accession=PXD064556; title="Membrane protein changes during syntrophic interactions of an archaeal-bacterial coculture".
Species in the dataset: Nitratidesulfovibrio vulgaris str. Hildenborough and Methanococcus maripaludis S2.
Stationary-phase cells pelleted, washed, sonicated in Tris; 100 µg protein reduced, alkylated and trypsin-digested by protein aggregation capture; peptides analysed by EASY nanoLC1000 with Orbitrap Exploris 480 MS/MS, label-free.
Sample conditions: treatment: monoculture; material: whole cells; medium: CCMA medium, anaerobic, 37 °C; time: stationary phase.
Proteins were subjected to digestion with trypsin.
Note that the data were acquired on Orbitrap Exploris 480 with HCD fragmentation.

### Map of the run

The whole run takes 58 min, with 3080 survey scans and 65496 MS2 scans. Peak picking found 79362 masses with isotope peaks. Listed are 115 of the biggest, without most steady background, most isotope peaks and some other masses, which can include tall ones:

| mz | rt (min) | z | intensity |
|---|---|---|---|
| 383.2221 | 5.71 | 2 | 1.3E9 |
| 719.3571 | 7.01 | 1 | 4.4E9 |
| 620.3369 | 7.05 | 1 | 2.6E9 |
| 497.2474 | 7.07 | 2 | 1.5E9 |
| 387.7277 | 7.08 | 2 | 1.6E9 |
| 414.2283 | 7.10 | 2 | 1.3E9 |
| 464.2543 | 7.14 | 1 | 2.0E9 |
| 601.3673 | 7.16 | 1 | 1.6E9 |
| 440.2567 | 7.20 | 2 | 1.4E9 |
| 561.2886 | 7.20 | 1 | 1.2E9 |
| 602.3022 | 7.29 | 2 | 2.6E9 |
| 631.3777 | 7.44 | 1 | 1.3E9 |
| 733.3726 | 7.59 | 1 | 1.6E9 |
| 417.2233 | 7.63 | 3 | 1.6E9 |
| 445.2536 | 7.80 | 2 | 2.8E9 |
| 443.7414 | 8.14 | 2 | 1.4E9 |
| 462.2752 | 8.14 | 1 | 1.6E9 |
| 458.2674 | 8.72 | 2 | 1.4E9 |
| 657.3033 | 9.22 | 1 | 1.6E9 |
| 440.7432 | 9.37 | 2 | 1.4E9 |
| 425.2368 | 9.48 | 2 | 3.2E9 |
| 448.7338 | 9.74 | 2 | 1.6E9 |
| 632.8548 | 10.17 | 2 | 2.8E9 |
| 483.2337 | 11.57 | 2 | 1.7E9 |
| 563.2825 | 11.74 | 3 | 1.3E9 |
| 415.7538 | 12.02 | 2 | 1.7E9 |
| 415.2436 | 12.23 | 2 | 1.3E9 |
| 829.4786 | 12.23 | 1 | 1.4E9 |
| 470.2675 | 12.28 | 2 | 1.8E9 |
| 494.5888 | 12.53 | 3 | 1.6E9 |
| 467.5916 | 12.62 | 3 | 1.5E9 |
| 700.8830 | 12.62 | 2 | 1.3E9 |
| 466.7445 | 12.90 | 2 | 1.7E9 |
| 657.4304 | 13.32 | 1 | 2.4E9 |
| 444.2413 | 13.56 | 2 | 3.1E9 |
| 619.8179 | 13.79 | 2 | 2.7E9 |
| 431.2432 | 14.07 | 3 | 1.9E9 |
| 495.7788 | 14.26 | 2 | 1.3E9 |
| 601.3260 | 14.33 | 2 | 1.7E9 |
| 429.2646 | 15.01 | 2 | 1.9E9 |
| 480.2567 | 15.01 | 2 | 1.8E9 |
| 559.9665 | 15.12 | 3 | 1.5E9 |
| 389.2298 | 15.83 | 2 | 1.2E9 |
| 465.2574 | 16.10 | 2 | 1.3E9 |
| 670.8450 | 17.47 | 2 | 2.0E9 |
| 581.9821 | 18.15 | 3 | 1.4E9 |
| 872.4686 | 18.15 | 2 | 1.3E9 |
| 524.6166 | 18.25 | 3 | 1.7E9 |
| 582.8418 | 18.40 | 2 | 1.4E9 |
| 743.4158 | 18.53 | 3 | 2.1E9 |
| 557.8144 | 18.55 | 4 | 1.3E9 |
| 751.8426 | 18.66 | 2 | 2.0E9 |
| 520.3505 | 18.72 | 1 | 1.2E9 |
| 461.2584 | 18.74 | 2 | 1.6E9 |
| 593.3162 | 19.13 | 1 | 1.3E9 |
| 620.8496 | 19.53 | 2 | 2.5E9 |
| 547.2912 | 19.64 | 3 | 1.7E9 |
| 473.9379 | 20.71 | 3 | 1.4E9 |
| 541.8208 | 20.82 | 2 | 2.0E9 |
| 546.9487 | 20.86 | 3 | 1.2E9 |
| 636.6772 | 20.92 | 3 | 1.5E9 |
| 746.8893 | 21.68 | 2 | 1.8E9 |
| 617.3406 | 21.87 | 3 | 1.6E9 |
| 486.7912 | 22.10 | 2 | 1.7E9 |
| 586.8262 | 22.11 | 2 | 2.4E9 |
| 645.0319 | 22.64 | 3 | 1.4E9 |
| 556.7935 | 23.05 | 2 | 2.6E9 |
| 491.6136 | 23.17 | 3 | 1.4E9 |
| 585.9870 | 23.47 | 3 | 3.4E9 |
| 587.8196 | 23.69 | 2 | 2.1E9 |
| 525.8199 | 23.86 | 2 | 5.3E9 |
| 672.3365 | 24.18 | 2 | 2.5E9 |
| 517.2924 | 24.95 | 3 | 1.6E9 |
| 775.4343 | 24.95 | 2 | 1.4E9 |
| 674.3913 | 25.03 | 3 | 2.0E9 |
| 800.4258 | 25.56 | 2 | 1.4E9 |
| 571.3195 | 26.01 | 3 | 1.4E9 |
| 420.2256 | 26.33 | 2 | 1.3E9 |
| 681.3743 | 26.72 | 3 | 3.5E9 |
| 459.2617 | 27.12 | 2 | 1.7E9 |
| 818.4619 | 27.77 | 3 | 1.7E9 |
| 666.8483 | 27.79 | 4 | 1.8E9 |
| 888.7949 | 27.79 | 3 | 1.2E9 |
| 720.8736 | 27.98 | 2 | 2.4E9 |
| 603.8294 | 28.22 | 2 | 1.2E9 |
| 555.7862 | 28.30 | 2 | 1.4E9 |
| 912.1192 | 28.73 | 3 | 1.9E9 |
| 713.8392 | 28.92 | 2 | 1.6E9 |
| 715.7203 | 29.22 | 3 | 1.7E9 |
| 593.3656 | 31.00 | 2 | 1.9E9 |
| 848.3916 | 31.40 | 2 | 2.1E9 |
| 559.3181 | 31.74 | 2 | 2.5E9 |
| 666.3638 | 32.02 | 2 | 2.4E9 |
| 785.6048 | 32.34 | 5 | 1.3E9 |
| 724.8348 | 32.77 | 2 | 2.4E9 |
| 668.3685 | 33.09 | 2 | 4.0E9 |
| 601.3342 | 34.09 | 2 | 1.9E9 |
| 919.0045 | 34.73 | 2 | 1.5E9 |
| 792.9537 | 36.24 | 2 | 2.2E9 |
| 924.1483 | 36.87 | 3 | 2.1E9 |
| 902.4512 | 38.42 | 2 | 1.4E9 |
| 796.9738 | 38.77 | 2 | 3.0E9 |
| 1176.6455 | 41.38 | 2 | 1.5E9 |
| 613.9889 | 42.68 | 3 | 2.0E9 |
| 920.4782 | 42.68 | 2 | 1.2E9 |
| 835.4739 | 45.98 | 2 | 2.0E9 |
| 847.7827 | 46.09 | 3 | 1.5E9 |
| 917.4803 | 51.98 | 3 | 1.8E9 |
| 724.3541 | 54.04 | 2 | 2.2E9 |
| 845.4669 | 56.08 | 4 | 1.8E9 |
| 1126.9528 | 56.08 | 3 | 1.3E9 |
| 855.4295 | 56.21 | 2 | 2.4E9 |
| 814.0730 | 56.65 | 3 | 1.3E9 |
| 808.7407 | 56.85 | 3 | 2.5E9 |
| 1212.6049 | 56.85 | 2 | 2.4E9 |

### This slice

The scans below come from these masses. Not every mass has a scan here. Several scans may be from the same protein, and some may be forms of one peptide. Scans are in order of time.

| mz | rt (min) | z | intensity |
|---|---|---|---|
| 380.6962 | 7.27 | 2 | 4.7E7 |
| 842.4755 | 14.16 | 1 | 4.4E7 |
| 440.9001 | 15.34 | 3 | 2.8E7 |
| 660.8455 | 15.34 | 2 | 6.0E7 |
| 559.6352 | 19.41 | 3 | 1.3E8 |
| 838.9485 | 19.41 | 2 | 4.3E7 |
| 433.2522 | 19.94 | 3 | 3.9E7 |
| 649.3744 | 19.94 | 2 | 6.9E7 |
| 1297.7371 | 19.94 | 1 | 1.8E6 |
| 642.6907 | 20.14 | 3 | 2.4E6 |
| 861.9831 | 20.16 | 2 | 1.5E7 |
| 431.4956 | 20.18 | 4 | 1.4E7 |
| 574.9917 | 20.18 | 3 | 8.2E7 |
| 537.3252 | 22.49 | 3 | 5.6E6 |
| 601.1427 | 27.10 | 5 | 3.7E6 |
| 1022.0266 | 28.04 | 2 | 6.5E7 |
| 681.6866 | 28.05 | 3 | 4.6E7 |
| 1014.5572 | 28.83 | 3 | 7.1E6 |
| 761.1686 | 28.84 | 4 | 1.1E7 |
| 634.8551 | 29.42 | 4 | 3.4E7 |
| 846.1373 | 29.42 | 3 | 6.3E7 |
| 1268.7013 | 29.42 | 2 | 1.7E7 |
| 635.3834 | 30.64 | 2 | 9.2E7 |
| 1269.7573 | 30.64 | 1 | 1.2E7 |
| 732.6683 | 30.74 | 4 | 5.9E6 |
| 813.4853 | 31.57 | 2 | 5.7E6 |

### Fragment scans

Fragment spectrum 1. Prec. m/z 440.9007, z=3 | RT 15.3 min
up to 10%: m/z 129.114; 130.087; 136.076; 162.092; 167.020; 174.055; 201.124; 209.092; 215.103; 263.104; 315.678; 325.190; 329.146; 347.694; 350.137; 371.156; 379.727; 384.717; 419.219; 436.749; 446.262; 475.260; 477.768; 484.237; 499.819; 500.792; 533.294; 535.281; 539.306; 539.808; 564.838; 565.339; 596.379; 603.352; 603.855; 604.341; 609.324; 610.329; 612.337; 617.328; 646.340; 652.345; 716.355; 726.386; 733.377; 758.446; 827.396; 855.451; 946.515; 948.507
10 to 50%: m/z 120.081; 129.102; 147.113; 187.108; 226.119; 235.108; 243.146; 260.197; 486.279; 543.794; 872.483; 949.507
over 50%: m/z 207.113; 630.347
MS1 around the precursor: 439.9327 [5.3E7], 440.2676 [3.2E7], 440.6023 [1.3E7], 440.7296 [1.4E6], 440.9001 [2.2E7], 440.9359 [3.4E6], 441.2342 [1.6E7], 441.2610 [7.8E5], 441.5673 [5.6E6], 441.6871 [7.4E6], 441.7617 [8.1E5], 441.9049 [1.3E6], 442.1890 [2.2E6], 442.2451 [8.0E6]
Likeliest peptide: SFDVNKPGSEIK, 98%
Assigned peaks: 120.081: imm F; 129.102: y1-H2O; 130.087: y1-NH3; 147.113: y1; 187.108: internal DV-CO; 207.113: a2; 215.103: internal DV; 235.108: b2; 243.146: internal NK; 260.197: y2; 263.104: internal FD; 315.678: y6++; 329.146: internal DVN; 350.137: b3; 371.156: internal PGSE; 379.727: y7++; 436.749: y8++; 477.768: y9-NH3++; 486.279: y9++; 533.294: y5; 535.281: y10-NH3++; 543.794: y10++; 612.337: y6-H2O; 617.328: y11++; 630.347: y6; 758.446: y7; 827.396: b8-H2O; 855.451: y8-NH3; 872.483: y8
Likely interfering peptide: IKKPELYGEIK (3+, m/z 439.93): 446.262: y4; 596.379: b5; 609.324: y5; 948.507: y8

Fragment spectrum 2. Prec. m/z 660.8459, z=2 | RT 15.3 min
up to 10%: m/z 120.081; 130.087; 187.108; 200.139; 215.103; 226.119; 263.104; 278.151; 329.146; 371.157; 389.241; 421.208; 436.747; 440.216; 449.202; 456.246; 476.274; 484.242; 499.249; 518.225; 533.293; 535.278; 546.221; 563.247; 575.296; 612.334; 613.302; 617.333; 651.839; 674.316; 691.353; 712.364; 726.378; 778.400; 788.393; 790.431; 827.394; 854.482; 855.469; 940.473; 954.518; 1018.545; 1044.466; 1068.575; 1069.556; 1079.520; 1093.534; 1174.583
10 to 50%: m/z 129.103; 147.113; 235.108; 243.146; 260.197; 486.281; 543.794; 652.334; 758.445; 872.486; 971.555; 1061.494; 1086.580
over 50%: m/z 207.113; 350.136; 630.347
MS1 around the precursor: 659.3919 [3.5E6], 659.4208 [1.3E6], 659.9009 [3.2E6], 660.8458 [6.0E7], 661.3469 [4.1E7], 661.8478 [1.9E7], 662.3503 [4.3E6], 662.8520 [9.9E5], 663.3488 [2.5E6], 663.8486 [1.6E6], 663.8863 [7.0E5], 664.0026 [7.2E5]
Same neutral mass as scan 1, at another charge and at about the same time. Recurring here: scan 1's y5, y6, y7, y8, y8++, y9++, y10++ and y11++.
Likeliest peptide: SFDVNKPGSEIK, 99%
Assigned peaks: 120.081: imm F; 129.103: y1-H2O; 130.087: y1-NH3; 147.113: y1; 187.108: internal DV-CO; 207.113: a2; 215.103: internal DV; 235.108: b2; 243.146: internal NK; 260.197: y2; 263.104: internal FD; 329.146: internal DVN; 350.136: b3; 371.157: internal PGSE; 389.241: y3; 421.208: a4; 436.747: y8++; 449.202: b4; 476.274: y4; 484.242: internal PGSEI; 486.281: y9++; 533.293: y5; 535.278: y10-NH3++; 543.794: y10++; 546.221: b5-NH3; 563.247: b5; 612.334: y6-H2O; 617.333: y11++; 630.347: y6; 651.839: precursor-H2O++; 652.334: precursor-NH3++; 674.316: b6-NH3; 758.445: y7; 788.393: b7; 854.482: y8-H2O; 872.486: y8; 971.555: y9; 1044.466: b10-NH3; 1061.494: b10; 1068.575: y10-H2O; 1069.556: y10-NH3; 1086.580: y10; 1174.583: b11

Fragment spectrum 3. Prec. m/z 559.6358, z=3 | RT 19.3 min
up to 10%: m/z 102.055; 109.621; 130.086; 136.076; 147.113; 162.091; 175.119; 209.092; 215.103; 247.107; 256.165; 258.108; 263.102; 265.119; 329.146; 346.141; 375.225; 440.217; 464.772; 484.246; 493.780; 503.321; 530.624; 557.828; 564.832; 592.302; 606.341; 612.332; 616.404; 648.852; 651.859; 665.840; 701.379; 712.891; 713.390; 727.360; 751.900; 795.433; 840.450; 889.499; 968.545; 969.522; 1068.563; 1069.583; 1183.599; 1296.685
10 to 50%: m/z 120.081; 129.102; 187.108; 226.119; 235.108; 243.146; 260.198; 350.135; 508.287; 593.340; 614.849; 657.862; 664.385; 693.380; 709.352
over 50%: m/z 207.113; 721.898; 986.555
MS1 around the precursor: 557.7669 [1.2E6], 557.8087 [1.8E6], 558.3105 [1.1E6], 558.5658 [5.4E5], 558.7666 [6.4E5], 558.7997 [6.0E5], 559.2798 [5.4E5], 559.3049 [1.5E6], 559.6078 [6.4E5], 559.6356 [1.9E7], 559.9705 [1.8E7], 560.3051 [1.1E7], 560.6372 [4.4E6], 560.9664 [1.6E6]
Against scan 1, the neutral mass is about 356.21 Da heavier. The peaks in common include that scan's b2, b3, y1 and y2. Shifted by that mass, divided by the ion's charge: scan 1's y5 to 889.499 (y8 here), y6 to 986.555 (y9 here), y6++ to 493.780 (y9++ here), y7++ to 557.828 (y10++ here), y8++ to 614.849 (y11++ here).
Likeliest peptide: SFDVNKPGSEIKDLK, 99%
Assigned peaks: 102.055: imm E; 120.081: imm F; 129.102: y1-H2O; 130.086: y1-NH3; 147.113: y1; 187.108: internal DV-CO; 207.113: a2; 215.103: internal DV; 235.108: b2; 243.146: internal NK; 260.198: y2; 263.102: internal FD; 329.146: internal DVN; 350.135: b3; 375.225: y3; 493.780: y9++; 503.321: y4; 530.624: y14+++; 557.828: y10++; 606.341: y11-NH3++; 614.849: y11++; 616.404: y5; 664.385: y12++; 709.352: b13++; 712.891: y13-H2O++; 713.390: y13-NH3++; 721.898: y13++; 795.433: y14++; 889.499: y8; 968.545: y9-H2O; 969.522: y9-NH3; 986.555: y9

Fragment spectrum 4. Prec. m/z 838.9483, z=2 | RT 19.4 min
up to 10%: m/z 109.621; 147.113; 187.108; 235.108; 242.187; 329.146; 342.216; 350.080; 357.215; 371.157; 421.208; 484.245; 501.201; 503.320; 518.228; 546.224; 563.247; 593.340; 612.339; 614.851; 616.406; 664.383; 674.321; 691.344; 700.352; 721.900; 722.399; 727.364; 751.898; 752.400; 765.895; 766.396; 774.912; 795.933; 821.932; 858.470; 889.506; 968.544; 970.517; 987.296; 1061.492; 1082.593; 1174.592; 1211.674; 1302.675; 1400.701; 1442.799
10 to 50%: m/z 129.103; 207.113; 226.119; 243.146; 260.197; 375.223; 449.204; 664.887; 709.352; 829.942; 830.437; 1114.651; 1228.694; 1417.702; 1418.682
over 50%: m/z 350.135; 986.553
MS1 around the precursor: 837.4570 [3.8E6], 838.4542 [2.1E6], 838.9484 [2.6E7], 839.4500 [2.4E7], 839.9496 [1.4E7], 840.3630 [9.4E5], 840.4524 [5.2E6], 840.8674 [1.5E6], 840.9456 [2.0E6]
The same neutral mass as scan 3, at another charge and at about the same time. Shared peaks include that scan's y3, y4, y5, y8, y9, y11++, y12++ and y13++.
Likeliest peptide: SFDVNKPGSEIKDLK, 99%
Assigned peaks: 129.103: y1-H2O; 147.113: y1; 207.113: a2; 235.108: b2; 242.187: y2-H2O; 243.146: internal NK; 260.197: y2; 329.146: internal DVN; 342.216: internal VNK; 350.135: b3; 357.215: y3-H2O; 371.157: internal PGSE; 375.223: y3; 421.208: a4; 449.204: b4; 484.245: internal PGSEI; 503.320: y4; 546.224: b5-NH3; 563.247: b5; 612.339: internal PGSEIK; 614.851: y11++; 616.406: y5; 664.383: y12++; 664.887: y12++ isotope; 674.321: b6-NH3; 691.344: b6; 700.352: b13-H2O++; 709.352: b13++; 721.900: y13++; 722.399: y13++ isotope; 765.895: b14++; 829.942: precursor-H2O++; 830.437: precursor-NH3++; 889.506: y8; 968.544: y9-H2O; 986.553: y9; 1061.492: b10; 1114.651: y10; 1211.674: y11-NH3; 1228.694: y11; 1302.675: b12; 1417.702: b13; 1442.799: y13

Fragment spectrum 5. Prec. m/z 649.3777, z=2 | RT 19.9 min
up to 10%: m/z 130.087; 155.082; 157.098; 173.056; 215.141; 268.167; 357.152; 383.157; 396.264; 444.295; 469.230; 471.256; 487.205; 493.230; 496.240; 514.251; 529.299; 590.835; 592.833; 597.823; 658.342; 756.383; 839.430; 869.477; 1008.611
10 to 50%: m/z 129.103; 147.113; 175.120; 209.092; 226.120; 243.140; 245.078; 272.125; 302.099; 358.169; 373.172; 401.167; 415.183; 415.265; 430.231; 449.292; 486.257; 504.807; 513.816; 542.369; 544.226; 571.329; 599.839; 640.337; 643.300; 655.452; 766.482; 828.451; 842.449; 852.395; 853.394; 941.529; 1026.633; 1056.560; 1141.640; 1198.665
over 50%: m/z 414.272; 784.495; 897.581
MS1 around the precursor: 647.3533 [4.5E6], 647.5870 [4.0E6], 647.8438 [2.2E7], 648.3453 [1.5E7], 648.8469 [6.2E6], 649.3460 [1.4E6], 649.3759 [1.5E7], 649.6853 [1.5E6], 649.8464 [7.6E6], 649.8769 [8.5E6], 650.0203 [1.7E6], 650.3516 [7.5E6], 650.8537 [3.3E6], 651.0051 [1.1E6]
Likeliest peptide: VGDELEIKPGIK, 99%
Assigned peaks: 129.103: a2; 130.087: y1-NH3; 147.113: y1; 155.082: internal PG; 157.098: b2; 173.056: internal GD; 245.078: internal DE; 268.167: internal PGI; 272.125: b3; 302.099: internal GDE; 373.172: a4; 383.157: b4-H2O; 396.264: y4-H2O; 401.167: b4; 414.272: y4; 415.183: internal GDEL; 449.292: y8++; 486.257: a5; 487.205: internal DELE; 496.240: b5-H2O; 504.807: y9-H2O++; 513.816: y9++; 514.251: b5; 542.369: y5; 571.329: y10++; 590.835: y11-H2O++; 599.839: y11++; 643.300: b6; 655.452: y6; 756.383: b7; 766.482: y7-H2O; 784.495: y7; 897.581: y8; 1008.611: y9-H2O; 1026.633: y9; 1141.640: y10; 1198.665: y11
Likely interfering peptide: NKDLGIEVPGEK (2+, m/z 649.85): 430.231: y4; 471.256: b4; 529.299: y5; 658.342: y6; 828.451: y8; 869.477: b8; 941.529: y9; 1056.560: y10

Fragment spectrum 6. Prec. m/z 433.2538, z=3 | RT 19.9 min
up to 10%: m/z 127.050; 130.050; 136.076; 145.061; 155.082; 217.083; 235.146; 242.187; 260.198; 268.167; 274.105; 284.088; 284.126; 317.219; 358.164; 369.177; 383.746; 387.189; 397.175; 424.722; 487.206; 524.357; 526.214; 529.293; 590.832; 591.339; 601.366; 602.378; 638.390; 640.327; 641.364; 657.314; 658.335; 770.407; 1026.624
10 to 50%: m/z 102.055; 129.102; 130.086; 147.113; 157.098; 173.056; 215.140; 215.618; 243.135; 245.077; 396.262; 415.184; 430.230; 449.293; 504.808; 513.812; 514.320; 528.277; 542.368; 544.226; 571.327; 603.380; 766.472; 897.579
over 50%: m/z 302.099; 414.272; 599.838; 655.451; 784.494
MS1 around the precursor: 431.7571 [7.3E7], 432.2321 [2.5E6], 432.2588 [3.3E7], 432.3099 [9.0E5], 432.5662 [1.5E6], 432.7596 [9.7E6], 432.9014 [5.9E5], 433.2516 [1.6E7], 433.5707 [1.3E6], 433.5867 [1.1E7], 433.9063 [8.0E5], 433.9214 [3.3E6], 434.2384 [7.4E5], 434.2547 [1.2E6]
Same neutral mass as scan 5, in a different charge state and at about the same time. Shared peaks include scan 5's y6, y7, y8, y8++, y9, y9++, y10++ and y11++.
Likeliest peptide: VGDELEIKPGIK, 99%
Assigned peaks: 102.055: imm E; 129.102: a2; 130.086: y1-NH3; 145.061: internal GD-CO; 147.113: y1; 155.082: internal PG; 157.098: b2; 173.056: internal GD; 215.140: internal EL-CO; 217.083: internal DE-CO; 242.187: y2-H2O; 243.135: internal EL; 245.077: internal DE; 260.198: y2; 268.167: internal PGI; 284.088: internal GDE-H2O; 302.099: internal GDE; 317.219: y3; 358.164: internal DEL; 383.746: y7-H2O++; 396.262: y4-H2O; 414.272: y4; 415.184: internal GDEL; 449.293: y8++; 487.206: internal DELE; 504.808: y9-H2O++; 513.812: y9++; 542.368: y5; 571.327: y10++; 590.832: y11-H2O++; 591.339: y11-H2O++ isotope; 599.838: y11++; 655.451: y6; 784.494: y7; 897.579: y8; 1026.624: y9

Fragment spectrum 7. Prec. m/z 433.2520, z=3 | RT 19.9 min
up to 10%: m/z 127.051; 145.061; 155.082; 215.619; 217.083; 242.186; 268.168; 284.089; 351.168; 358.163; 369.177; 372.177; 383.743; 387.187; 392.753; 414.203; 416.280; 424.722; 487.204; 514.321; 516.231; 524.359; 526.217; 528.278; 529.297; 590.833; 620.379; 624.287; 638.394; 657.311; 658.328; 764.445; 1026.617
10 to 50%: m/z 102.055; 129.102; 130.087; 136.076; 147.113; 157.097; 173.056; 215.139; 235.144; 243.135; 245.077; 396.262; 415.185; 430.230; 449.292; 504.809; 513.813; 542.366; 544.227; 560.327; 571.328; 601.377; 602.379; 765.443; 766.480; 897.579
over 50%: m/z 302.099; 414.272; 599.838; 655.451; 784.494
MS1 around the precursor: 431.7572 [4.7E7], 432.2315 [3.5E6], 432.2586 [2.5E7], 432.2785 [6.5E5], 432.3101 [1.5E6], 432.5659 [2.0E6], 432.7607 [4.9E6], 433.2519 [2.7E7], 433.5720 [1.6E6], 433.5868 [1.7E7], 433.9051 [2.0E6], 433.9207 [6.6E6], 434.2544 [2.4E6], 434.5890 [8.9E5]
Same precursor as scan 6 and at about the same time. The peaks in common include that scan's y6, y7, y8, y8++, y9, y9++, y10++ and y11++.
Likeliest peptide: VGDELEIKPGIK, 99%
Assigned peaks: 102.055: imm E; 129.102: a2; 130.087: y1-NH3; 145.061: internal GD-CO; 147.113: y1; 155.082: internal PG; 157.097: b2; 173.056: internal GD; 215.139: internal EL-CO; 217.083: internal DE-CO; 242.186: y2-H2O; 243.135: internal EL; 245.077: internal DE; 268.168: internal PGI; 284.089: internal GDE-H2O; 302.099: internal GDE; 358.163: internal DEL; 372.177: internal ELE; 383.743: y7-H2O++; 392.753: y7++; 396.262: y4-H2O; 414.272: y4; 415.185: internal GDEL; 449.292: y8++; 487.204: internal DELE; 504.809: y9-H2O++; 513.813: y9++; 542.366: y5; 571.328: y10++; 590.833: y11-H2O++; 599.838: y11++; 655.451: y6; 766.480: y7-H2O; 784.494: y7; 897.579: y8; 1026.617: y9

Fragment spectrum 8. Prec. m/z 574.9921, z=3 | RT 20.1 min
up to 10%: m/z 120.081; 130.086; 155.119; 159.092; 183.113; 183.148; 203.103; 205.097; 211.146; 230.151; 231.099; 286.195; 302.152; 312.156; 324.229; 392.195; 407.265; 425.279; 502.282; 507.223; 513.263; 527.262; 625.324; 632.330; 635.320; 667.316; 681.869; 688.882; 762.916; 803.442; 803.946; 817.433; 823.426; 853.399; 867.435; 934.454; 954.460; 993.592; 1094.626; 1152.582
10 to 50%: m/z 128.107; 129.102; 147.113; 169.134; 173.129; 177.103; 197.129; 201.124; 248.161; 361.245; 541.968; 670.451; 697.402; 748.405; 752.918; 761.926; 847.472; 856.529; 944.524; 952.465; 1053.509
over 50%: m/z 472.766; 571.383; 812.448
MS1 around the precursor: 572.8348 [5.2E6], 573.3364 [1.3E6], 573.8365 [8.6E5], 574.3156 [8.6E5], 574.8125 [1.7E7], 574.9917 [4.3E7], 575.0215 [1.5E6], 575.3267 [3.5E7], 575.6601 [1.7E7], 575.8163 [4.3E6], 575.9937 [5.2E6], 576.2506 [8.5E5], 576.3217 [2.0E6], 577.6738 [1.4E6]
Likeliest peptide: VTEGNKTHWVPIITK, 99%
Assigned peaks: 129.102: y1-H2O; 130.086: y1-NH3; 147.113: y1; 159.092: imm W; 169.134: internal VP-CO; 173.129: a2; 183.113: b2-H2O; 183.148: internal PI-CO; 197.129: internal VP; 201.124: b2; 203.103: internal TE-CO; 211.146: internal PI; 230.151: y2-H2O; 231.099: internal TE; 248.161: y2; 286.195: y5++; 312.156: b3-H2O; 324.229: internal PII; 361.245: y3; 425.279: internal PIIT; 527.262: b9++; 541.968: y14+++; 571.383: y5; 625.324: b11++; 670.451: y6; 681.869: b12++; 697.402: y12++; 752.918: y13-H2O++; 761.926: y13++; 803.442: y14-H2O++; 803.946: y14-H2O++ isotope; 812.448: y14++; 856.529: y7; 867.435: b8; 993.592: y8; 1053.509: b9; 1152.582: b10
Likely interfering peptide: GFPVIKDGGMK (2+, m/z 574.81): 205.097: b2; 302.152: b3; 392.195: y4; 507.223: y5; 635.320: y6; 748.405: y7; 847.472: y8; 944.524: y9

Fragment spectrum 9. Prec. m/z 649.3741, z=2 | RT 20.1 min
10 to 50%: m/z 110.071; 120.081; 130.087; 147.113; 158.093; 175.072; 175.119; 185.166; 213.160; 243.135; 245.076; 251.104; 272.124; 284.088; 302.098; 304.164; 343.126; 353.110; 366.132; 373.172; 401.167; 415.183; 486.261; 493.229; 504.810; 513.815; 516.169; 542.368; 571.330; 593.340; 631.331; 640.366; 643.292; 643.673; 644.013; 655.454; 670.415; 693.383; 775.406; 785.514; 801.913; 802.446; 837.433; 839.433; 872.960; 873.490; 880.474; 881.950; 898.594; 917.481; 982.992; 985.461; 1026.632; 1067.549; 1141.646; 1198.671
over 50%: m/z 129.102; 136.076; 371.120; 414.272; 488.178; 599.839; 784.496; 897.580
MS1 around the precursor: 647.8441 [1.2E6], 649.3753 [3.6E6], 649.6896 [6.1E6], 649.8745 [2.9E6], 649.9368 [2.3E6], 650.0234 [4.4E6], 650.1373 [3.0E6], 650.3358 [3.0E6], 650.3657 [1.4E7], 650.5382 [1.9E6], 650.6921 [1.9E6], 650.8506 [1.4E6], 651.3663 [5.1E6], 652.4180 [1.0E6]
The same neutral mass as scan 7, at another charge and at about the same time. The peaks in common include that scan's y5, y6, y7, y8, y9, y9++, y10++ and y11++.
Likeliest peptide: VGDELEIKPGIK, 99%
Assigned peaks: 129.102: a2; 130.087: y1-NH3; 147.113: y1; 243.135: internal EL; 245.076: internal DE; 272.124: b3; 284.088: internal GDE-H2O; 302.098: internal GDE; 373.172: a4; 401.167: b4; 414.272: y4; 415.183: internal GDEL; 504.810: y9-H2O++; 513.815: y9++; 542.368: y5; 571.330: y10++; 599.839: y11++; 640.366: precursor-H2O++; 643.292: b6; 655.454: y6; 784.496: y7; 897.580: y8; 1026.632: y9; 1141.646: y10; 1198.671: y11

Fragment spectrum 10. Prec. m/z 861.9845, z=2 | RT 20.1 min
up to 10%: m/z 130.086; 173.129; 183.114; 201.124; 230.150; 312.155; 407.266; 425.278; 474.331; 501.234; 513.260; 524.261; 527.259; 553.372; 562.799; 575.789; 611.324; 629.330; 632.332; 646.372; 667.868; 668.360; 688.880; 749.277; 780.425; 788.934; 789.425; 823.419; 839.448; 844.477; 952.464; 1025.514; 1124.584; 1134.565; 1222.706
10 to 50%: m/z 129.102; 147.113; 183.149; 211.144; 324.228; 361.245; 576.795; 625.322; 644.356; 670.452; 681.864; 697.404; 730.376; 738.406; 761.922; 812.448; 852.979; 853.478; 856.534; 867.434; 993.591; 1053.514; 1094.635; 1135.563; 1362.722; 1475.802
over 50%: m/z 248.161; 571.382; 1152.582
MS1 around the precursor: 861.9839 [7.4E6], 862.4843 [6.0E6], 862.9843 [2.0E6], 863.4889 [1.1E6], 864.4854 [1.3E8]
The same neutral mass as scan 8, at another charge and at about the same time. Shared peaks include scan 8's y3, y5, y6, y7, y8, y12++, y13++ and y14++.
Likeliest peptide: VTEGNKTHWVPIITK, 99%
Assigned peaks: 129.102: y1-H2O; 130.086: y1-NH3; 147.113: y1; 173.129: a2; 183.114: b2-H2O; 183.149: internal PI-CO; 201.124: b2; 211.144: internal PI; 230.150: y2-H2O; 248.161: y2; 312.155: b3-H2O; 324.228: internal PII; 361.245: y3; 425.278: internal PIIT; 474.331: y4; 501.234: b5; 524.261: internal THWV; 527.259: b9++; 553.372: y5-H2O; 571.382: y5; 576.795: b10++; 625.322: b11++; 629.330: b6; 670.452: y6; 681.864: b12++; 697.404: y12++; 730.376: b7; 738.406: b13++; 761.922: y13++; 788.934: b14++; 812.448: y14++; 852.979: precursor-H2O++; 853.478: precursor-H2O++ isotope; 856.534: y7; 867.434: b8; 993.591: y8; 1025.514: a9; 1053.514: b9; 1094.635: y9; 1124.584: a10; 1134.565: b10-H2O; 1135.563: b10-NH3; 1152.582: b10; 1362.722: b12; 1475.802: b13

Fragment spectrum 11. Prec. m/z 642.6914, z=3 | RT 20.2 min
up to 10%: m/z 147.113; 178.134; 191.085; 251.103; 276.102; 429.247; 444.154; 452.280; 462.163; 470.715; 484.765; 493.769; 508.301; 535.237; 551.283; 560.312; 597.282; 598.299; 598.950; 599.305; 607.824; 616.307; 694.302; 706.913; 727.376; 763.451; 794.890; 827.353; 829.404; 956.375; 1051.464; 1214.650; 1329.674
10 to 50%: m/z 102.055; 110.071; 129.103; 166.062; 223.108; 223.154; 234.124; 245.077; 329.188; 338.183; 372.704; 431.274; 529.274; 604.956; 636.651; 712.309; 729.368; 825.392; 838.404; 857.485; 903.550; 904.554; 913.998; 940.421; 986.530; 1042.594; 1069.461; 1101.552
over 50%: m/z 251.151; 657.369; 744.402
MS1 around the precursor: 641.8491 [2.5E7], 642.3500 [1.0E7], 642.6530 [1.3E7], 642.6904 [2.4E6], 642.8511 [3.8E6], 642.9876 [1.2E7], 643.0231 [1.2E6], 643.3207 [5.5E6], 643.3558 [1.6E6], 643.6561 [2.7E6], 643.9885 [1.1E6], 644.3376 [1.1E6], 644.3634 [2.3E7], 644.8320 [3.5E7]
Relative to scan 5, the neutral mass is about 628.31 Da heavier. The peaks in common include that scan's y1. Moved by the same mass, divided by the ion's charge: that scan's y4 to 1042.594 (y10 here), y8++ to 763.451 (y14++ here), y11++ to 913.998 (y17++ here).
Likeliest peptide: VGDELEIKPGIKVTEGNK, 90%
Assigned peaks: 102.055: imm E; 129.103: a2; 147.113: y1; 706.913: y13++; 763.451: y14++; 913.998: y17++; 1042.594: y10
Likely interfering peptide: LHSMGADIDELSPEQRK (3+, m/z 642.65): 251.151: b2; 338.183: b3; 431.274: y3; 560.312: y4; 597.282: b6; 657.369: y5; 712.309: b7; 744.402: y6; 825.392: b8; 857.485: y7; 940.421: b9; 986.530: y8; 1069.461: b10; 1101.552: y9; 1329.674: y11

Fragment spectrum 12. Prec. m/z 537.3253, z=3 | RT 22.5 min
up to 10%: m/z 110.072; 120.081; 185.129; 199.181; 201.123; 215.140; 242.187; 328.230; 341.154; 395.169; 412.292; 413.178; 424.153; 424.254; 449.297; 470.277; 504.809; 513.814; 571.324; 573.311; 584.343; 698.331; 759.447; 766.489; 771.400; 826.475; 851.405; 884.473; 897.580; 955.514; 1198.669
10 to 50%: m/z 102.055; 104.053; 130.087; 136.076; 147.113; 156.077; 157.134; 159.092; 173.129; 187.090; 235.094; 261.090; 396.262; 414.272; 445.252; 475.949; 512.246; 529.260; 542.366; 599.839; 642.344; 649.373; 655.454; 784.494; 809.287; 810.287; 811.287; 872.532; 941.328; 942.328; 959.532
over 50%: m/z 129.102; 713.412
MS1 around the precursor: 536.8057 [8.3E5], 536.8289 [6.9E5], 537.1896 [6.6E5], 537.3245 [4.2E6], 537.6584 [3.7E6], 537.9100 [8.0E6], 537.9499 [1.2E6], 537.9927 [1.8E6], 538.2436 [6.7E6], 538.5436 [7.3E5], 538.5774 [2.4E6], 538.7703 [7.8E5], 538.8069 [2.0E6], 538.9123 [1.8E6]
Compared with scan 5, the neutral mass is about 312.21 Da heavier. The peaks in common include scan 5's y6, y7, y8, y8++, y9++, y10++, y11 and y11++. Moved by the same mass: scan 5's b3 to 584.343 (b6 here), b5 to 826.475 (b8 here), b6 to 955.514 (b9 here).
Likeliest peptide: ALKVGDELEIKPGIK, 99%
Assigned peaks: 102.055: imm E; 129.102: y1-H2O; 130.087: y1-NH3; 147.113: y1; 157.134: a2; 185.129: b2; 242.187: y2-H2O; 328.230: y6++; 396.262: y4-H2O; 412.292: b4; 414.272: y4; 449.297: y8++; 475.949: y13+++; 504.809: y9-H2O++; 513.814: y9++; 542.366: y5; 571.324: y10++; 584.343: b6; 599.839: y11++; 649.373: y12++; 655.454: y6; 713.412: y13++; 766.489: y7-H2O; 784.494: y7; 826.475: b8; 897.580: y8; 955.514: b9; 1198.669: y11

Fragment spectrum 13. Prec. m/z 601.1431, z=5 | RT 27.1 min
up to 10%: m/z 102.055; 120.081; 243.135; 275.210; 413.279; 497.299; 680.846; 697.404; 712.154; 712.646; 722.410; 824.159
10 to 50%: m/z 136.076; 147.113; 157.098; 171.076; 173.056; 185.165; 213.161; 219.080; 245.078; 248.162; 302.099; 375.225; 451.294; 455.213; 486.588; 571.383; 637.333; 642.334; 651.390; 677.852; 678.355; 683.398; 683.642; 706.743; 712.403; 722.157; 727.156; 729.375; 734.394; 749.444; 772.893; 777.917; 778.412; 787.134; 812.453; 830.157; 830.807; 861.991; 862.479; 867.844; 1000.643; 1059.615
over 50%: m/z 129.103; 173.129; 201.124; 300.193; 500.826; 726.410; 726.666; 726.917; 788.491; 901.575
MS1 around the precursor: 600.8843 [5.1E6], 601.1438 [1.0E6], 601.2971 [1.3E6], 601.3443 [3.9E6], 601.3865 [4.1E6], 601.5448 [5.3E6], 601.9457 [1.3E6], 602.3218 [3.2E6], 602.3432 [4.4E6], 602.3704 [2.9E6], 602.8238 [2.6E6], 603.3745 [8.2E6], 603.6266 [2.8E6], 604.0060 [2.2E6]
Compared with scan 8, this peptide measures about 1278.72 Da heavier. The peaks in common include that scan's y1, y2, y5, y12++ and y14++.
Likeliest peptide: VGDELEIKPGIKVTEGNKTHWVPIITK, 99%
Assigned peaks: 102.055: imm E; 129.103: a2; 147.113: y1; 157.098: b2; 248.162: y2; 497.299: y8++; 571.383: y5; 697.404: y12++; 706.743: y19+++; 749.444: y20+++; 787.134: y21+++; 812.453: y14++; 830.157: y22+++; 861.991: y15++; 867.844: y23+++; 1059.615: y19++

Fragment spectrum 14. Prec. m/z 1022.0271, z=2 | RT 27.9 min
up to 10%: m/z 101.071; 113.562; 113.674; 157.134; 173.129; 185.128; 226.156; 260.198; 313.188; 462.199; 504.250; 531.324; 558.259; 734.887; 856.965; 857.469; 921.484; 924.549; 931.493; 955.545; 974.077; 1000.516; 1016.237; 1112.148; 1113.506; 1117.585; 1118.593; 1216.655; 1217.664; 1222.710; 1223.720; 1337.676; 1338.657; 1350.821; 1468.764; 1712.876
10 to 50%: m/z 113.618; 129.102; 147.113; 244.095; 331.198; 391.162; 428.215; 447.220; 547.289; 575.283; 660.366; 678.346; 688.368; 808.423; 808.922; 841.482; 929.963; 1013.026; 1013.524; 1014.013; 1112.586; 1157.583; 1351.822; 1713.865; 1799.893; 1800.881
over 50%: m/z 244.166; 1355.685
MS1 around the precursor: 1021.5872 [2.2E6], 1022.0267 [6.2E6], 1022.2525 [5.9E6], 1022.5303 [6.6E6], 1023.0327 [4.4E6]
Likeliest peptide: AIQDFIPTPERDETVSPK, 99%
Assigned peaks: 101.071: imm Q; 129.102: y1-H2O; 147.113: y1; 157.134: a2; 185.128: b2; 226.156: y2-H2O; 244.095: internal QD; 244.166: y2; 313.188: b3; 331.198: y3; 391.162: internal QDF; 428.215: b4; 504.250: internal IQDF; 547.289: a5; 558.259: b5-NH3; 575.283: b5; 678.346: y12++; 688.368: b6; 734.887: y13++; 808.423: y14++; 808.922: y14++ isotope; 929.963: y16++; 931.493: y8; 1013.026: precursor-H2O++; 1013.524: precursor-H2O++ isotope; 1157.583: y10; 1337.676: y12-H2O; 1338.657: y12-NH3; 1355.685: y12; 1468.764: y13; 1799.893: b16

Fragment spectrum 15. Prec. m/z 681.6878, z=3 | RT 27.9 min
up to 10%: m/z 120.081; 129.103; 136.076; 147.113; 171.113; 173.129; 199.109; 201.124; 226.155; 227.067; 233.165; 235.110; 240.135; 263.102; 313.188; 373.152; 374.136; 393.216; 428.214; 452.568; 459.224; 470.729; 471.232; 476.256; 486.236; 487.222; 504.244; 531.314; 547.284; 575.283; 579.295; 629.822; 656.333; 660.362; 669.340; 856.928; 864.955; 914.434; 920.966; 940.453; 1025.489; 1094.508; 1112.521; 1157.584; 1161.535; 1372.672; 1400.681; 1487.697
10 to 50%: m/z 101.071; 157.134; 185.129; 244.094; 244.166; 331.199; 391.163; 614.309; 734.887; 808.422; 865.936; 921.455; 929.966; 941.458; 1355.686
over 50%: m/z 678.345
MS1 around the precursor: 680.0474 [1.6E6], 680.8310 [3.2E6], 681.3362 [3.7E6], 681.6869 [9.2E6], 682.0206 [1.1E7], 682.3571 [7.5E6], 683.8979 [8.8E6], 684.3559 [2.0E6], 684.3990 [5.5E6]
Same neutral mass as scan 14, in a different charge state and at about the same time. Shared peaks include that scan's y2, y3, y10, y12, y12++, y13++, y14++ and y16++.
Likeliest peptide: AIQDFIPTPERDETVSPK, 99%
Assigned peaks: 101.071: imm Q; 120.081: imm F; 129.103: y1-H2O; 147.113: y1; 157.134: a2; 171.113: internal PT-CO; 173.129: internal TV-CO; 185.129: b2; 199.109: internal PT; 201.124: internal TV; 226.155: y2-H2O; 235.110: internal DF-CO; 244.094: internal QD; 244.166: y2; 263.102: internal DF; 313.188: b3; 331.199: y3; 391.163: internal QDF; 428.214: b4; 504.244: internal IQDF; 531.314: y5; 575.283: b5; 579.295: y10++; 629.822: y11++; 660.362: y6; 669.340: y12-H2O++; 678.345: y12++; 734.887: y13++; 808.422: y14++; 856.928: b15++; 865.936: y15++; 920.966: y16-H2O++; 921.455: y16-NH3++; 929.966: y16++; 940.453: b17-NH3++; 1157.584: y10; 1355.686: y12

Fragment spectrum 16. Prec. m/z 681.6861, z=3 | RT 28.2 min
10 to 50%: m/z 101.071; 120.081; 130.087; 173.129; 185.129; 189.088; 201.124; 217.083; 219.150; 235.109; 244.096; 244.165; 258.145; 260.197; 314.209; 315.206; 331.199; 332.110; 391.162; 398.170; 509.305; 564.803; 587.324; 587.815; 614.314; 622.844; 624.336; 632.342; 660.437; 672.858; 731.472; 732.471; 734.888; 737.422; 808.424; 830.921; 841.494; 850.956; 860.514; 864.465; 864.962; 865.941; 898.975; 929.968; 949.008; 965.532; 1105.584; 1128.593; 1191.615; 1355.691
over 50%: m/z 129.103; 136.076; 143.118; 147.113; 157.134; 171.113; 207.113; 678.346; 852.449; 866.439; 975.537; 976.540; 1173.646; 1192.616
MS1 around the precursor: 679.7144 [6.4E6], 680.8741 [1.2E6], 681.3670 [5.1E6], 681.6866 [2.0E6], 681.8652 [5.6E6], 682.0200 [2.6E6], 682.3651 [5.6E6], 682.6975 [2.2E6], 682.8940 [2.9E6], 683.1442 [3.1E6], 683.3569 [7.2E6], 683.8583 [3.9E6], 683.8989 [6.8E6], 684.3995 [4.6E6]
Same neutral mass as scan 14, at another charge and at about the same time. The peaks in common include that scan's y1, y2, y3, y12, y12++, y13++, y14++ and y16++.
Likeliest peptide: AIQDFIPTPERDETVSPK, 90%
Assigned peaks: 101.071: imm Q; 120.081: imm F; 129.103: y1-H2O; 130.087: y1-NH3; 147.113: y1; 157.134: a2; 185.129: b2; 244.165: y2; 331.199: y3; 391.162: internal QDF; 678.346: y12++; 734.888: y13++; 808.424: y14++; 865.941: y15++; 866.439: y15++ isotope; 929.968: y16++; 1355.691: y12
Likely interfering peptide: GLSEDEASSLIIK (2+, m/z 681.36): 171.113: b2; 258.145: b3; 260.197: y2; 731.472: y7; 860.514: y8; 975.537: y9; 1191.615: y11

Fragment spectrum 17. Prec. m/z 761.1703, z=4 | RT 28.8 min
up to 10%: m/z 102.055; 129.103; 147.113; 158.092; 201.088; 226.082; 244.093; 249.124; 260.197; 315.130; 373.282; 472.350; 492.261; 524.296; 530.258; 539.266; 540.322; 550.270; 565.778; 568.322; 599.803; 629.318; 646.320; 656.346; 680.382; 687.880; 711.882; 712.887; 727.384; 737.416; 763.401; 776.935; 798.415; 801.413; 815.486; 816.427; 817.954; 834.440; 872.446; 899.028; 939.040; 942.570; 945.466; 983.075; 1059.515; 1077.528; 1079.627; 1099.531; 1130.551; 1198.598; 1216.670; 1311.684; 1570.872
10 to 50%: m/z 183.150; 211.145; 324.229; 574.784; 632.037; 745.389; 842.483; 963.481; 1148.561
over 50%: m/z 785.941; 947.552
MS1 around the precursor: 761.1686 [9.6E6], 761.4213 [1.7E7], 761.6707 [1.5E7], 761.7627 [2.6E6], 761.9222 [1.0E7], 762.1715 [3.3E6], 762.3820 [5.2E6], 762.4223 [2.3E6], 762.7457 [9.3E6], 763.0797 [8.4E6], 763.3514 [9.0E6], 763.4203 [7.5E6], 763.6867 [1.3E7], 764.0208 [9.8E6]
Likeliest peptide: EFTKGTVAENAPIIPVSAHHGANLDVLLK, 99%
Assigned peaks: 102.055: a1; 129.103: y1-H2O; 147.113: y1; 183.150: internal PI-CO; 201.088: internal AE; 211.145: internal PI; 226.082: internal EN-H2O; 244.093: internal EN; 249.124: a2; 260.197: y2; 315.130: internal AEN; 324.229: internal PII; 373.282: y3; 472.350: y4; 492.261: internal PVSAH; 524.296: y15+++; 530.258: b10-H2O++; 539.266: b10++; 540.322: y10++; 565.778: b11-H2O++; 574.784: b11++; 629.318: internal PVSAHH; 632.037: y18+++; 646.320: b6-H2O; 687.880: y13++; 727.384: b14-H2O++; 737.416: y14++; 745.389: b7-H2O; 763.401: b7; 776.935: y15-H2O++; 785.941: y15++; 816.427: b8-H2O; 834.440: b8; 842.483: y16++; 899.028: y17++; 939.040: y18-NH3++; 942.570: y9; 945.466: b9-H2O; 947.552: y18++; 963.481: b9; 983.075: y19++; 1059.515: b10-H2O; 1077.528: b10; 1079.627: y10; 1130.551: b11-H2O; 1148.561: b11; 1570.872: y15

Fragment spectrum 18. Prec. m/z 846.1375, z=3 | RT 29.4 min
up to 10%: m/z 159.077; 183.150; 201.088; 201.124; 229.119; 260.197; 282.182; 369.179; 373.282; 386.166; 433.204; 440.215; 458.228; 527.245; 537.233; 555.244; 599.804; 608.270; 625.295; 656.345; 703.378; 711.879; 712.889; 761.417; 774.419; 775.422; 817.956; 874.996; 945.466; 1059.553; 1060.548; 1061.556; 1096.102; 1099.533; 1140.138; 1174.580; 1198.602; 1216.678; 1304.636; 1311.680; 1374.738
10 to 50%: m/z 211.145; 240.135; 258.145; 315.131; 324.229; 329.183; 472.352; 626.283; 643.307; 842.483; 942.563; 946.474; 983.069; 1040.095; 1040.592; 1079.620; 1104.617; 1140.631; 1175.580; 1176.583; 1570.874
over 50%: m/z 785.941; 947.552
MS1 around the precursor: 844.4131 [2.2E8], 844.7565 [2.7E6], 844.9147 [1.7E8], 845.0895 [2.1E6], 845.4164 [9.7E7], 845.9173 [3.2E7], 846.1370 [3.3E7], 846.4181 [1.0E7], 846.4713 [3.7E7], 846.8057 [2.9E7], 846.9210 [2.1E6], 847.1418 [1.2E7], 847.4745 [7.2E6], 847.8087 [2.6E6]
Relative to scan 17, the neutral mass is about 505.26 Da lighter. Recurring here: scan 17's y4, y9, y10, y15, y15++, y16++, y18++ and y19++. Moved by the same mass: scan 17's b7 to 258.145 (b3 here), b8 to 329.183 (b4 here), b9 to 458.228 (b5 here), b11 to 643.307 (b7 here).
Likeliest peptide: GTVAENAPIIPVSAHHGANLDVLLK, 99%
Assigned peaks: 159.077: b2; 183.150: internal PI-CO; 201.088: internal AE; 201.124: internal TV; 211.145: internal PI; 229.119: internal LD; 240.135: b3-H2O; 258.145: b3; 260.197: y2; 282.182: internal API; 315.131: internal AEN; 324.229: internal PII; 329.183: b4; 373.282: y3; 386.166: internal AENA; 440.215: b5-H2O; 458.228: b5; 472.352: y4; 555.244: b6-NH3; 625.295: b7-H2O; 626.283: b7-NH3; 643.307: b7; 785.941: y15++; 842.483: y16++; 942.563: y9; 947.552: y18++; 983.069: y19++; 1040.095: y20++; 1040.592: y20++ isotope; 1079.620: y10; 1096.102: y21-NH3++; 1104.617: y21++; 1140.138: y22++; 1140.631: y22++ isotope; 1216.678: y11; 1570.874: y15

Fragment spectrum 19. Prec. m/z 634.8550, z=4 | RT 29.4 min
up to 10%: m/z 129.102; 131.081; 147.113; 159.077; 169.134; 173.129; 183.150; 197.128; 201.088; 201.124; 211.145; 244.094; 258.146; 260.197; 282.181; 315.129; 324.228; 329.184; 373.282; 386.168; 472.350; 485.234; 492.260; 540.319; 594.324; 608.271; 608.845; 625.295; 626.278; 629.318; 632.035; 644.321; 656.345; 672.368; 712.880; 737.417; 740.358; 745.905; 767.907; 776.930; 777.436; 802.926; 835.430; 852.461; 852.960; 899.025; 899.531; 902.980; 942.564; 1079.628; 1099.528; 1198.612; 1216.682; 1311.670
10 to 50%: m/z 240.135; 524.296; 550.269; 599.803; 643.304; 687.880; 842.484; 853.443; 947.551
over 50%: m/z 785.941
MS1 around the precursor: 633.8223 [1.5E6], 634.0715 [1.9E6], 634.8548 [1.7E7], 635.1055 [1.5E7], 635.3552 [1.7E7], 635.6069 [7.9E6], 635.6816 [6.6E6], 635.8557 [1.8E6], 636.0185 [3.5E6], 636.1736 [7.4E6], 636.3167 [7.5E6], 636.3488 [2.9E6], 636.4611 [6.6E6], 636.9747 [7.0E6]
Same neutral mass as scan 18, in a different charge state and at about the same time. Shared peaks include scan 18's y3, y4, y9, y10, y11, y15++, y16++ and y18++.
Likeliest peptide: GTVAENAPIIPVSAHHGANLDVLLK, 99%
Assigned peaks: 129.102: y1-H2O; 131.081: a2; 147.113: y1; 159.077: b2; 169.134: internal PV-CO; 173.129: internal TV-CO; 183.150: internal PI-CO; 197.128: internal PV; 201.088: internal AE; 201.124: internal TV; 211.145: internal PI; 240.135: b3-H2O; 244.094: internal EN; 258.146: b3; 260.197: y2; 282.181: internal API; 315.129: internal AEN; 324.228: internal PII; 329.184: b4; 373.282: y3; 386.168: internal AENA; 472.350: y4; 492.260: internal PVSAH; 524.296: y15+++; 540.319: y10++; 608.845: y11++; 625.295: b7-H2O; 626.278: b7-NH3; 629.318: internal PVSAHH; 632.035: y18+++; 643.304: b7; 687.880: y13++; 737.417: y14++; 740.358: b8; 776.930: y15-H2O++; 777.436: y15-H2O++ isotope; 785.941: y15++; 835.430: b9-H2O; 842.484: y16++; 853.443: b9; 899.025: y17++; 899.531: y17++ isotope; 942.564: y9; 947.551: y18++; 1079.628: y10; 1216.682: y11

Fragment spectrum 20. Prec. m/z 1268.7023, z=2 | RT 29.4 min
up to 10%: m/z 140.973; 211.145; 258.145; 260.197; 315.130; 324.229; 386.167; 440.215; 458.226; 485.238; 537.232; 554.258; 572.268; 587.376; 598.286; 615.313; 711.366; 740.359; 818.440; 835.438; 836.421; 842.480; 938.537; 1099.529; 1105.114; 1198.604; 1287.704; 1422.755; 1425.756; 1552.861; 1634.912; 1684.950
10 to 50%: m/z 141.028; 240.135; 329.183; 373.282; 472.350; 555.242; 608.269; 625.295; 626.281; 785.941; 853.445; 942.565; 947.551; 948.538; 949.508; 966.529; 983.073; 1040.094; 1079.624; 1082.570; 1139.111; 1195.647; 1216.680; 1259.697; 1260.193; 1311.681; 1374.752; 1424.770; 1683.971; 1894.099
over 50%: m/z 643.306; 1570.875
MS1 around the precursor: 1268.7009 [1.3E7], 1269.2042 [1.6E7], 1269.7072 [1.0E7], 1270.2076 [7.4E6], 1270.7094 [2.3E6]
Same neutral mass as scan 18, in a different charge state and at about the same time. Recurring here: scan 18's y10, y11, y15, y15++, y16++, y18++, y19++ and y20++.
Likeliest peptide: GTVAENAPIIPVSAHHGANLDVLLK, 99%
Assigned peaks: 211.145: internal PI; 240.135: b3-H2O; 258.145: b3; 260.197: y2; 315.130: internal AEN; 324.229: internal PII; 329.183: b4; 373.282: y3; 386.167: internal AENA; 440.215: b5-H2O; 458.226: b5; 472.350: y4; 554.258: b6-H2O; 555.242: b6-NH3; 572.268: b6; 587.376: y5; 615.313: a7; 625.295: b7-H2O; 626.281: b7-NH3; 643.306: b7; 740.359: b8; 785.941: y15++; 835.438: b9-H2O; 836.421: b9-NH3; 842.480: y16++; 853.445: b9; 938.537: y18-H2O++; 942.565: y9; 947.551: y18++; 949.508: b10-NH3; 966.529: b10; 983.073: y19++; 1040.094: y20++; 1079.624: y10; 1082.570: b22++; 1139.111: b23++; 1195.647: b24++; 1216.680: y11; 1259.697: precursor-H2O++; 1260.193: precursor-NH3++; 1374.752: y13; 1552.861: y15-H2O; 1570.875: y15; 1683.971: y16; 1894.099: y18

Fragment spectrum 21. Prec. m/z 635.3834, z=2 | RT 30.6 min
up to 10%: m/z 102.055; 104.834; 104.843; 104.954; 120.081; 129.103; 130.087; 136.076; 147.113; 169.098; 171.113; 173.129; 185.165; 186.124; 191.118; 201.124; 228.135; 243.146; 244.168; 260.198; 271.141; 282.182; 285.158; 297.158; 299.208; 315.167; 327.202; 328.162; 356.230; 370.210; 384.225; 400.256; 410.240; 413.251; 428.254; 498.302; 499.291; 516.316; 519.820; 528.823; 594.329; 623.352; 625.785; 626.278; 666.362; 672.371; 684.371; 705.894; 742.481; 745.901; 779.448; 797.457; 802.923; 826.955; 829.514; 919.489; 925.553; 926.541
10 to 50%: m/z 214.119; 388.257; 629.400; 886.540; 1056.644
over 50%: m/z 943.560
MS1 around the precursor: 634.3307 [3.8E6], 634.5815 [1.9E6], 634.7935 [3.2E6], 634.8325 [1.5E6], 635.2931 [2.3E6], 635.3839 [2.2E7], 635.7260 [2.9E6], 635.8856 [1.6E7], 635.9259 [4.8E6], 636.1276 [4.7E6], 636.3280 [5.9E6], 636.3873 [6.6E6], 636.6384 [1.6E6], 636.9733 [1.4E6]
Likeliest peptide: GGVIGGSIIQGALK, 99%
Assigned peaks: 129.103: y1-H2O; 130.087: y1-NH3; 147.113: y1; 171.113: internal IG; 173.129: internal SI-CO; 186.124: a3; 201.124: internal SI; 214.119: b3; 228.135: internal IGG; 260.198: y2; 299.208: a4; 315.167: internal IGGS; 327.202: b4; 356.230: a5; 370.210: internal IQGA; 384.225: b5; 388.257: y4; 499.291: y5-NH3; 516.316: y5; 519.820: y11-H2O++; 528.823: y11++; 623.352: b8-H2O; 629.400: y6; 742.481: y7; 829.514: y8; 886.540: y9; 925.553: y10-H2O; 926.541: y10-NH3; 943.560: y10; 1056.644: y11

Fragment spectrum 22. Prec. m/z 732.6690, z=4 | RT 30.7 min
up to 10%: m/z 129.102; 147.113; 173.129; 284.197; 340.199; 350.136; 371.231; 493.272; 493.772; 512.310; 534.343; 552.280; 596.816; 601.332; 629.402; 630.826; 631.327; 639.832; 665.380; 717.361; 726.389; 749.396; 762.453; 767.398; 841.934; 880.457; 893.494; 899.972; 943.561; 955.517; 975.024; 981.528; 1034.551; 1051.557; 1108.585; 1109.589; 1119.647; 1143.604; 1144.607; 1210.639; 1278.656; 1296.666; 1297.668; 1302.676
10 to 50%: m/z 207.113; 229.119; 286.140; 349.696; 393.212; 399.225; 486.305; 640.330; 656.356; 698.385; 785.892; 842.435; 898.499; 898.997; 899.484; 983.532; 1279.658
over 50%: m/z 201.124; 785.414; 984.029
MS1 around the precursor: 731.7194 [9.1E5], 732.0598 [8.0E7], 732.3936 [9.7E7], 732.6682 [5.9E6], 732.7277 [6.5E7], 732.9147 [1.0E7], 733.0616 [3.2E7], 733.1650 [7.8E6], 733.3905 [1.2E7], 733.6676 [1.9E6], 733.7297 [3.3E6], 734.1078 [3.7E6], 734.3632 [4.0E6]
Against scan 4, this peptide measures about 1250.76 Da heavier. Recurring here: that scan's b3, b12 and y1.
Likeliest peptide: SFDVNKPGSEIKDLKGGVIGGSIIQGALK, 60%
Assigned peaks: 129.102: y1-H2O; 147.113: y1; 207.113: a2; 350.136: b3; 371.231: y4-NH3; 629.402: y6; 943.561: y10; 984.029: b19-H2O++; 1302.676: b12
Likely interfering peptide: DIGLIIHMSAGTSISPDPNKK (3+, m/z 732.06): 229.119: b2; 286.140: b3; 399.225: b4; 486.305: y4; 512.310: b5; 601.332: y5; 698.385: y6; 762.453: b7; 785.414: y7; 893.494: b8; 898.499: y8; 1051.557: b10; 1108.585: b11; 1143.604: y11; 1296.666: b13

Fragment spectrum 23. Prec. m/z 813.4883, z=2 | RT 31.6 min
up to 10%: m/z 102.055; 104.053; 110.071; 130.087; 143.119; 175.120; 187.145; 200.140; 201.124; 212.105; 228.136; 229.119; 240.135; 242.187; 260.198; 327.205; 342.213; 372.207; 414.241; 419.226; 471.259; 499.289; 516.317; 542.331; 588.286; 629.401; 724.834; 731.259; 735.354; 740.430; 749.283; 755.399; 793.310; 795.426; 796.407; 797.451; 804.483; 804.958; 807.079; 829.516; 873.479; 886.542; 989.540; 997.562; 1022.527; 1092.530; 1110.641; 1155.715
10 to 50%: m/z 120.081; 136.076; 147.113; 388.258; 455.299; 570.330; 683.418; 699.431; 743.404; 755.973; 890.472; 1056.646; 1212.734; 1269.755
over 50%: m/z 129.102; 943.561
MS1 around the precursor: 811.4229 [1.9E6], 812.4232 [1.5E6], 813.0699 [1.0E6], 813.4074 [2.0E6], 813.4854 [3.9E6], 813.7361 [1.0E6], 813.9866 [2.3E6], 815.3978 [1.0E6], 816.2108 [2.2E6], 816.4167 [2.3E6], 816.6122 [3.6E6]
Against scan 21, the neutral mass is about 356.21 Da heavier. Recurring here: scan 21's y2, y4, y5, y6, y8, y9, y10 and y11. Shifted by that mass: that scan's b3 to 570.330 (b6 here), b4 to 683.418 (b7 here), b5 to 740.430 (b8 here).
Likeliest peptide: DLKGGVIGGSIIQGALK, 99%
Assigned peaks: 129.102: y1-H2O; 130.087: y1-NH3; 147.113: y1; 201.124: a2; 228.136: internal IGG; 229.119: b2; 242.187: y2-H2O; 260.198: y2; 327.205: internal GGVI; 342.213: internal KGGV; 388.258: y4; 414.241: b4; 471.259: b5; 499.289: b11++; 516.317: y5; 542.331: a6; 570.330: b6; 629.401: y6; 683.418: b7; 699.431: y15++; 740.430: b8; 755.973: y16++; 797.451: b9; 804.483: precursor-H2O++; 829.516: y8; 886.542: y9; 943.561: y10; 997.562: b11; 1056.646: y11; 1155.715: y12; 1212.734: y13; 1269.755: y14

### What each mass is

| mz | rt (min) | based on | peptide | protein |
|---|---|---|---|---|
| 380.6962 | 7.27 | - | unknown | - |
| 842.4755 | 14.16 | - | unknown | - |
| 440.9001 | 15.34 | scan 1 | SFDVNKPGSEIK | eif2g |
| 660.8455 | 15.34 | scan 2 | SFDVNKPGSEIK | eif2g |
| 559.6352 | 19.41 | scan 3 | SFDVNKPGSEIKDLK | eif2g |
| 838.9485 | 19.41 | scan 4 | SFDVNKPGSEIKDLK | eif2g |
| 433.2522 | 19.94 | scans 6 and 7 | VGDELEIKPGIK | eif2g |
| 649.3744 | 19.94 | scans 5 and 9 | VGDELEIKPGIK | eif2g |
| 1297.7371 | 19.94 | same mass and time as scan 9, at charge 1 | VGDELEIKPGIK | eif2g |
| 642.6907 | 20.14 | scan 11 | VGDELEIKPGIKVTEGNK | eif2g |
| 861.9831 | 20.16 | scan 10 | VTEGNKTHWVPIITK | eif2g |
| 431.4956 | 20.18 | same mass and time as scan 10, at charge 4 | VTEGNKTHWVPIITK | eif2g |
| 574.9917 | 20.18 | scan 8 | VTEGNKTHWVPIITK | eif2g |
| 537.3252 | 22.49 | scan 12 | ALKVGDELEIKPGIK | eif2g |
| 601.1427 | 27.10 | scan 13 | VGDELEIKPGIKVTEGNKTHWVPIITK | eif2g |
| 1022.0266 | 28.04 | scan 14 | AIQDFIPTPERDETVSPK | eif2g |
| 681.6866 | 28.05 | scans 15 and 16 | AIQDFIPTPERDETVSPK | eif2g |
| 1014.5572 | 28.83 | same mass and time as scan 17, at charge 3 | EFTKGTVAENAPIIPVSAHHGANLDVLLK | eif2g |
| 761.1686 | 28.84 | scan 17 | EFTKGTVAENAPIIPVSAHHGANLDVLLK | eif2g |
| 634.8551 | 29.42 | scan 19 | GTVAENAPIIPVSAHHGANLDVLLK | eif2g |
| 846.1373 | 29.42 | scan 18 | GTVAENAPIIPVSAHHGANLDVLLK | eif2g |
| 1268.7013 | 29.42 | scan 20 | GTVAENAPIIPVSAHHGANLDVLLK | eif2g |
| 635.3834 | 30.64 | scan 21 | GGVIGGSIIQGALK | eif2g |
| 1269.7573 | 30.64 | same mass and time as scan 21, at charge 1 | GGVIGGSIIQGALK | eif2g |
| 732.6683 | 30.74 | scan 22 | SFDVNKPGSEIKDLKGGVIGGSIIQGALK (uncertain) | eif2g, if the peptide is right |
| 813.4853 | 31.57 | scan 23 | DLKGGVIGGSIIQGALK | eif2g |

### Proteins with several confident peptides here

- Scans 1, 2, 3, 4, 5, 6, 7, 8, 9, 10, 11, 12, 13, 14, 15, 16, 17, 18, 19, 20, 21 and 23: 12 peptides of Translation initiation factor 2 subunit gamma (eif2g, Q6LXY6). These scans cover residues 165-211 and 217-272 of its 410 residues. Scan 22 may belong here too.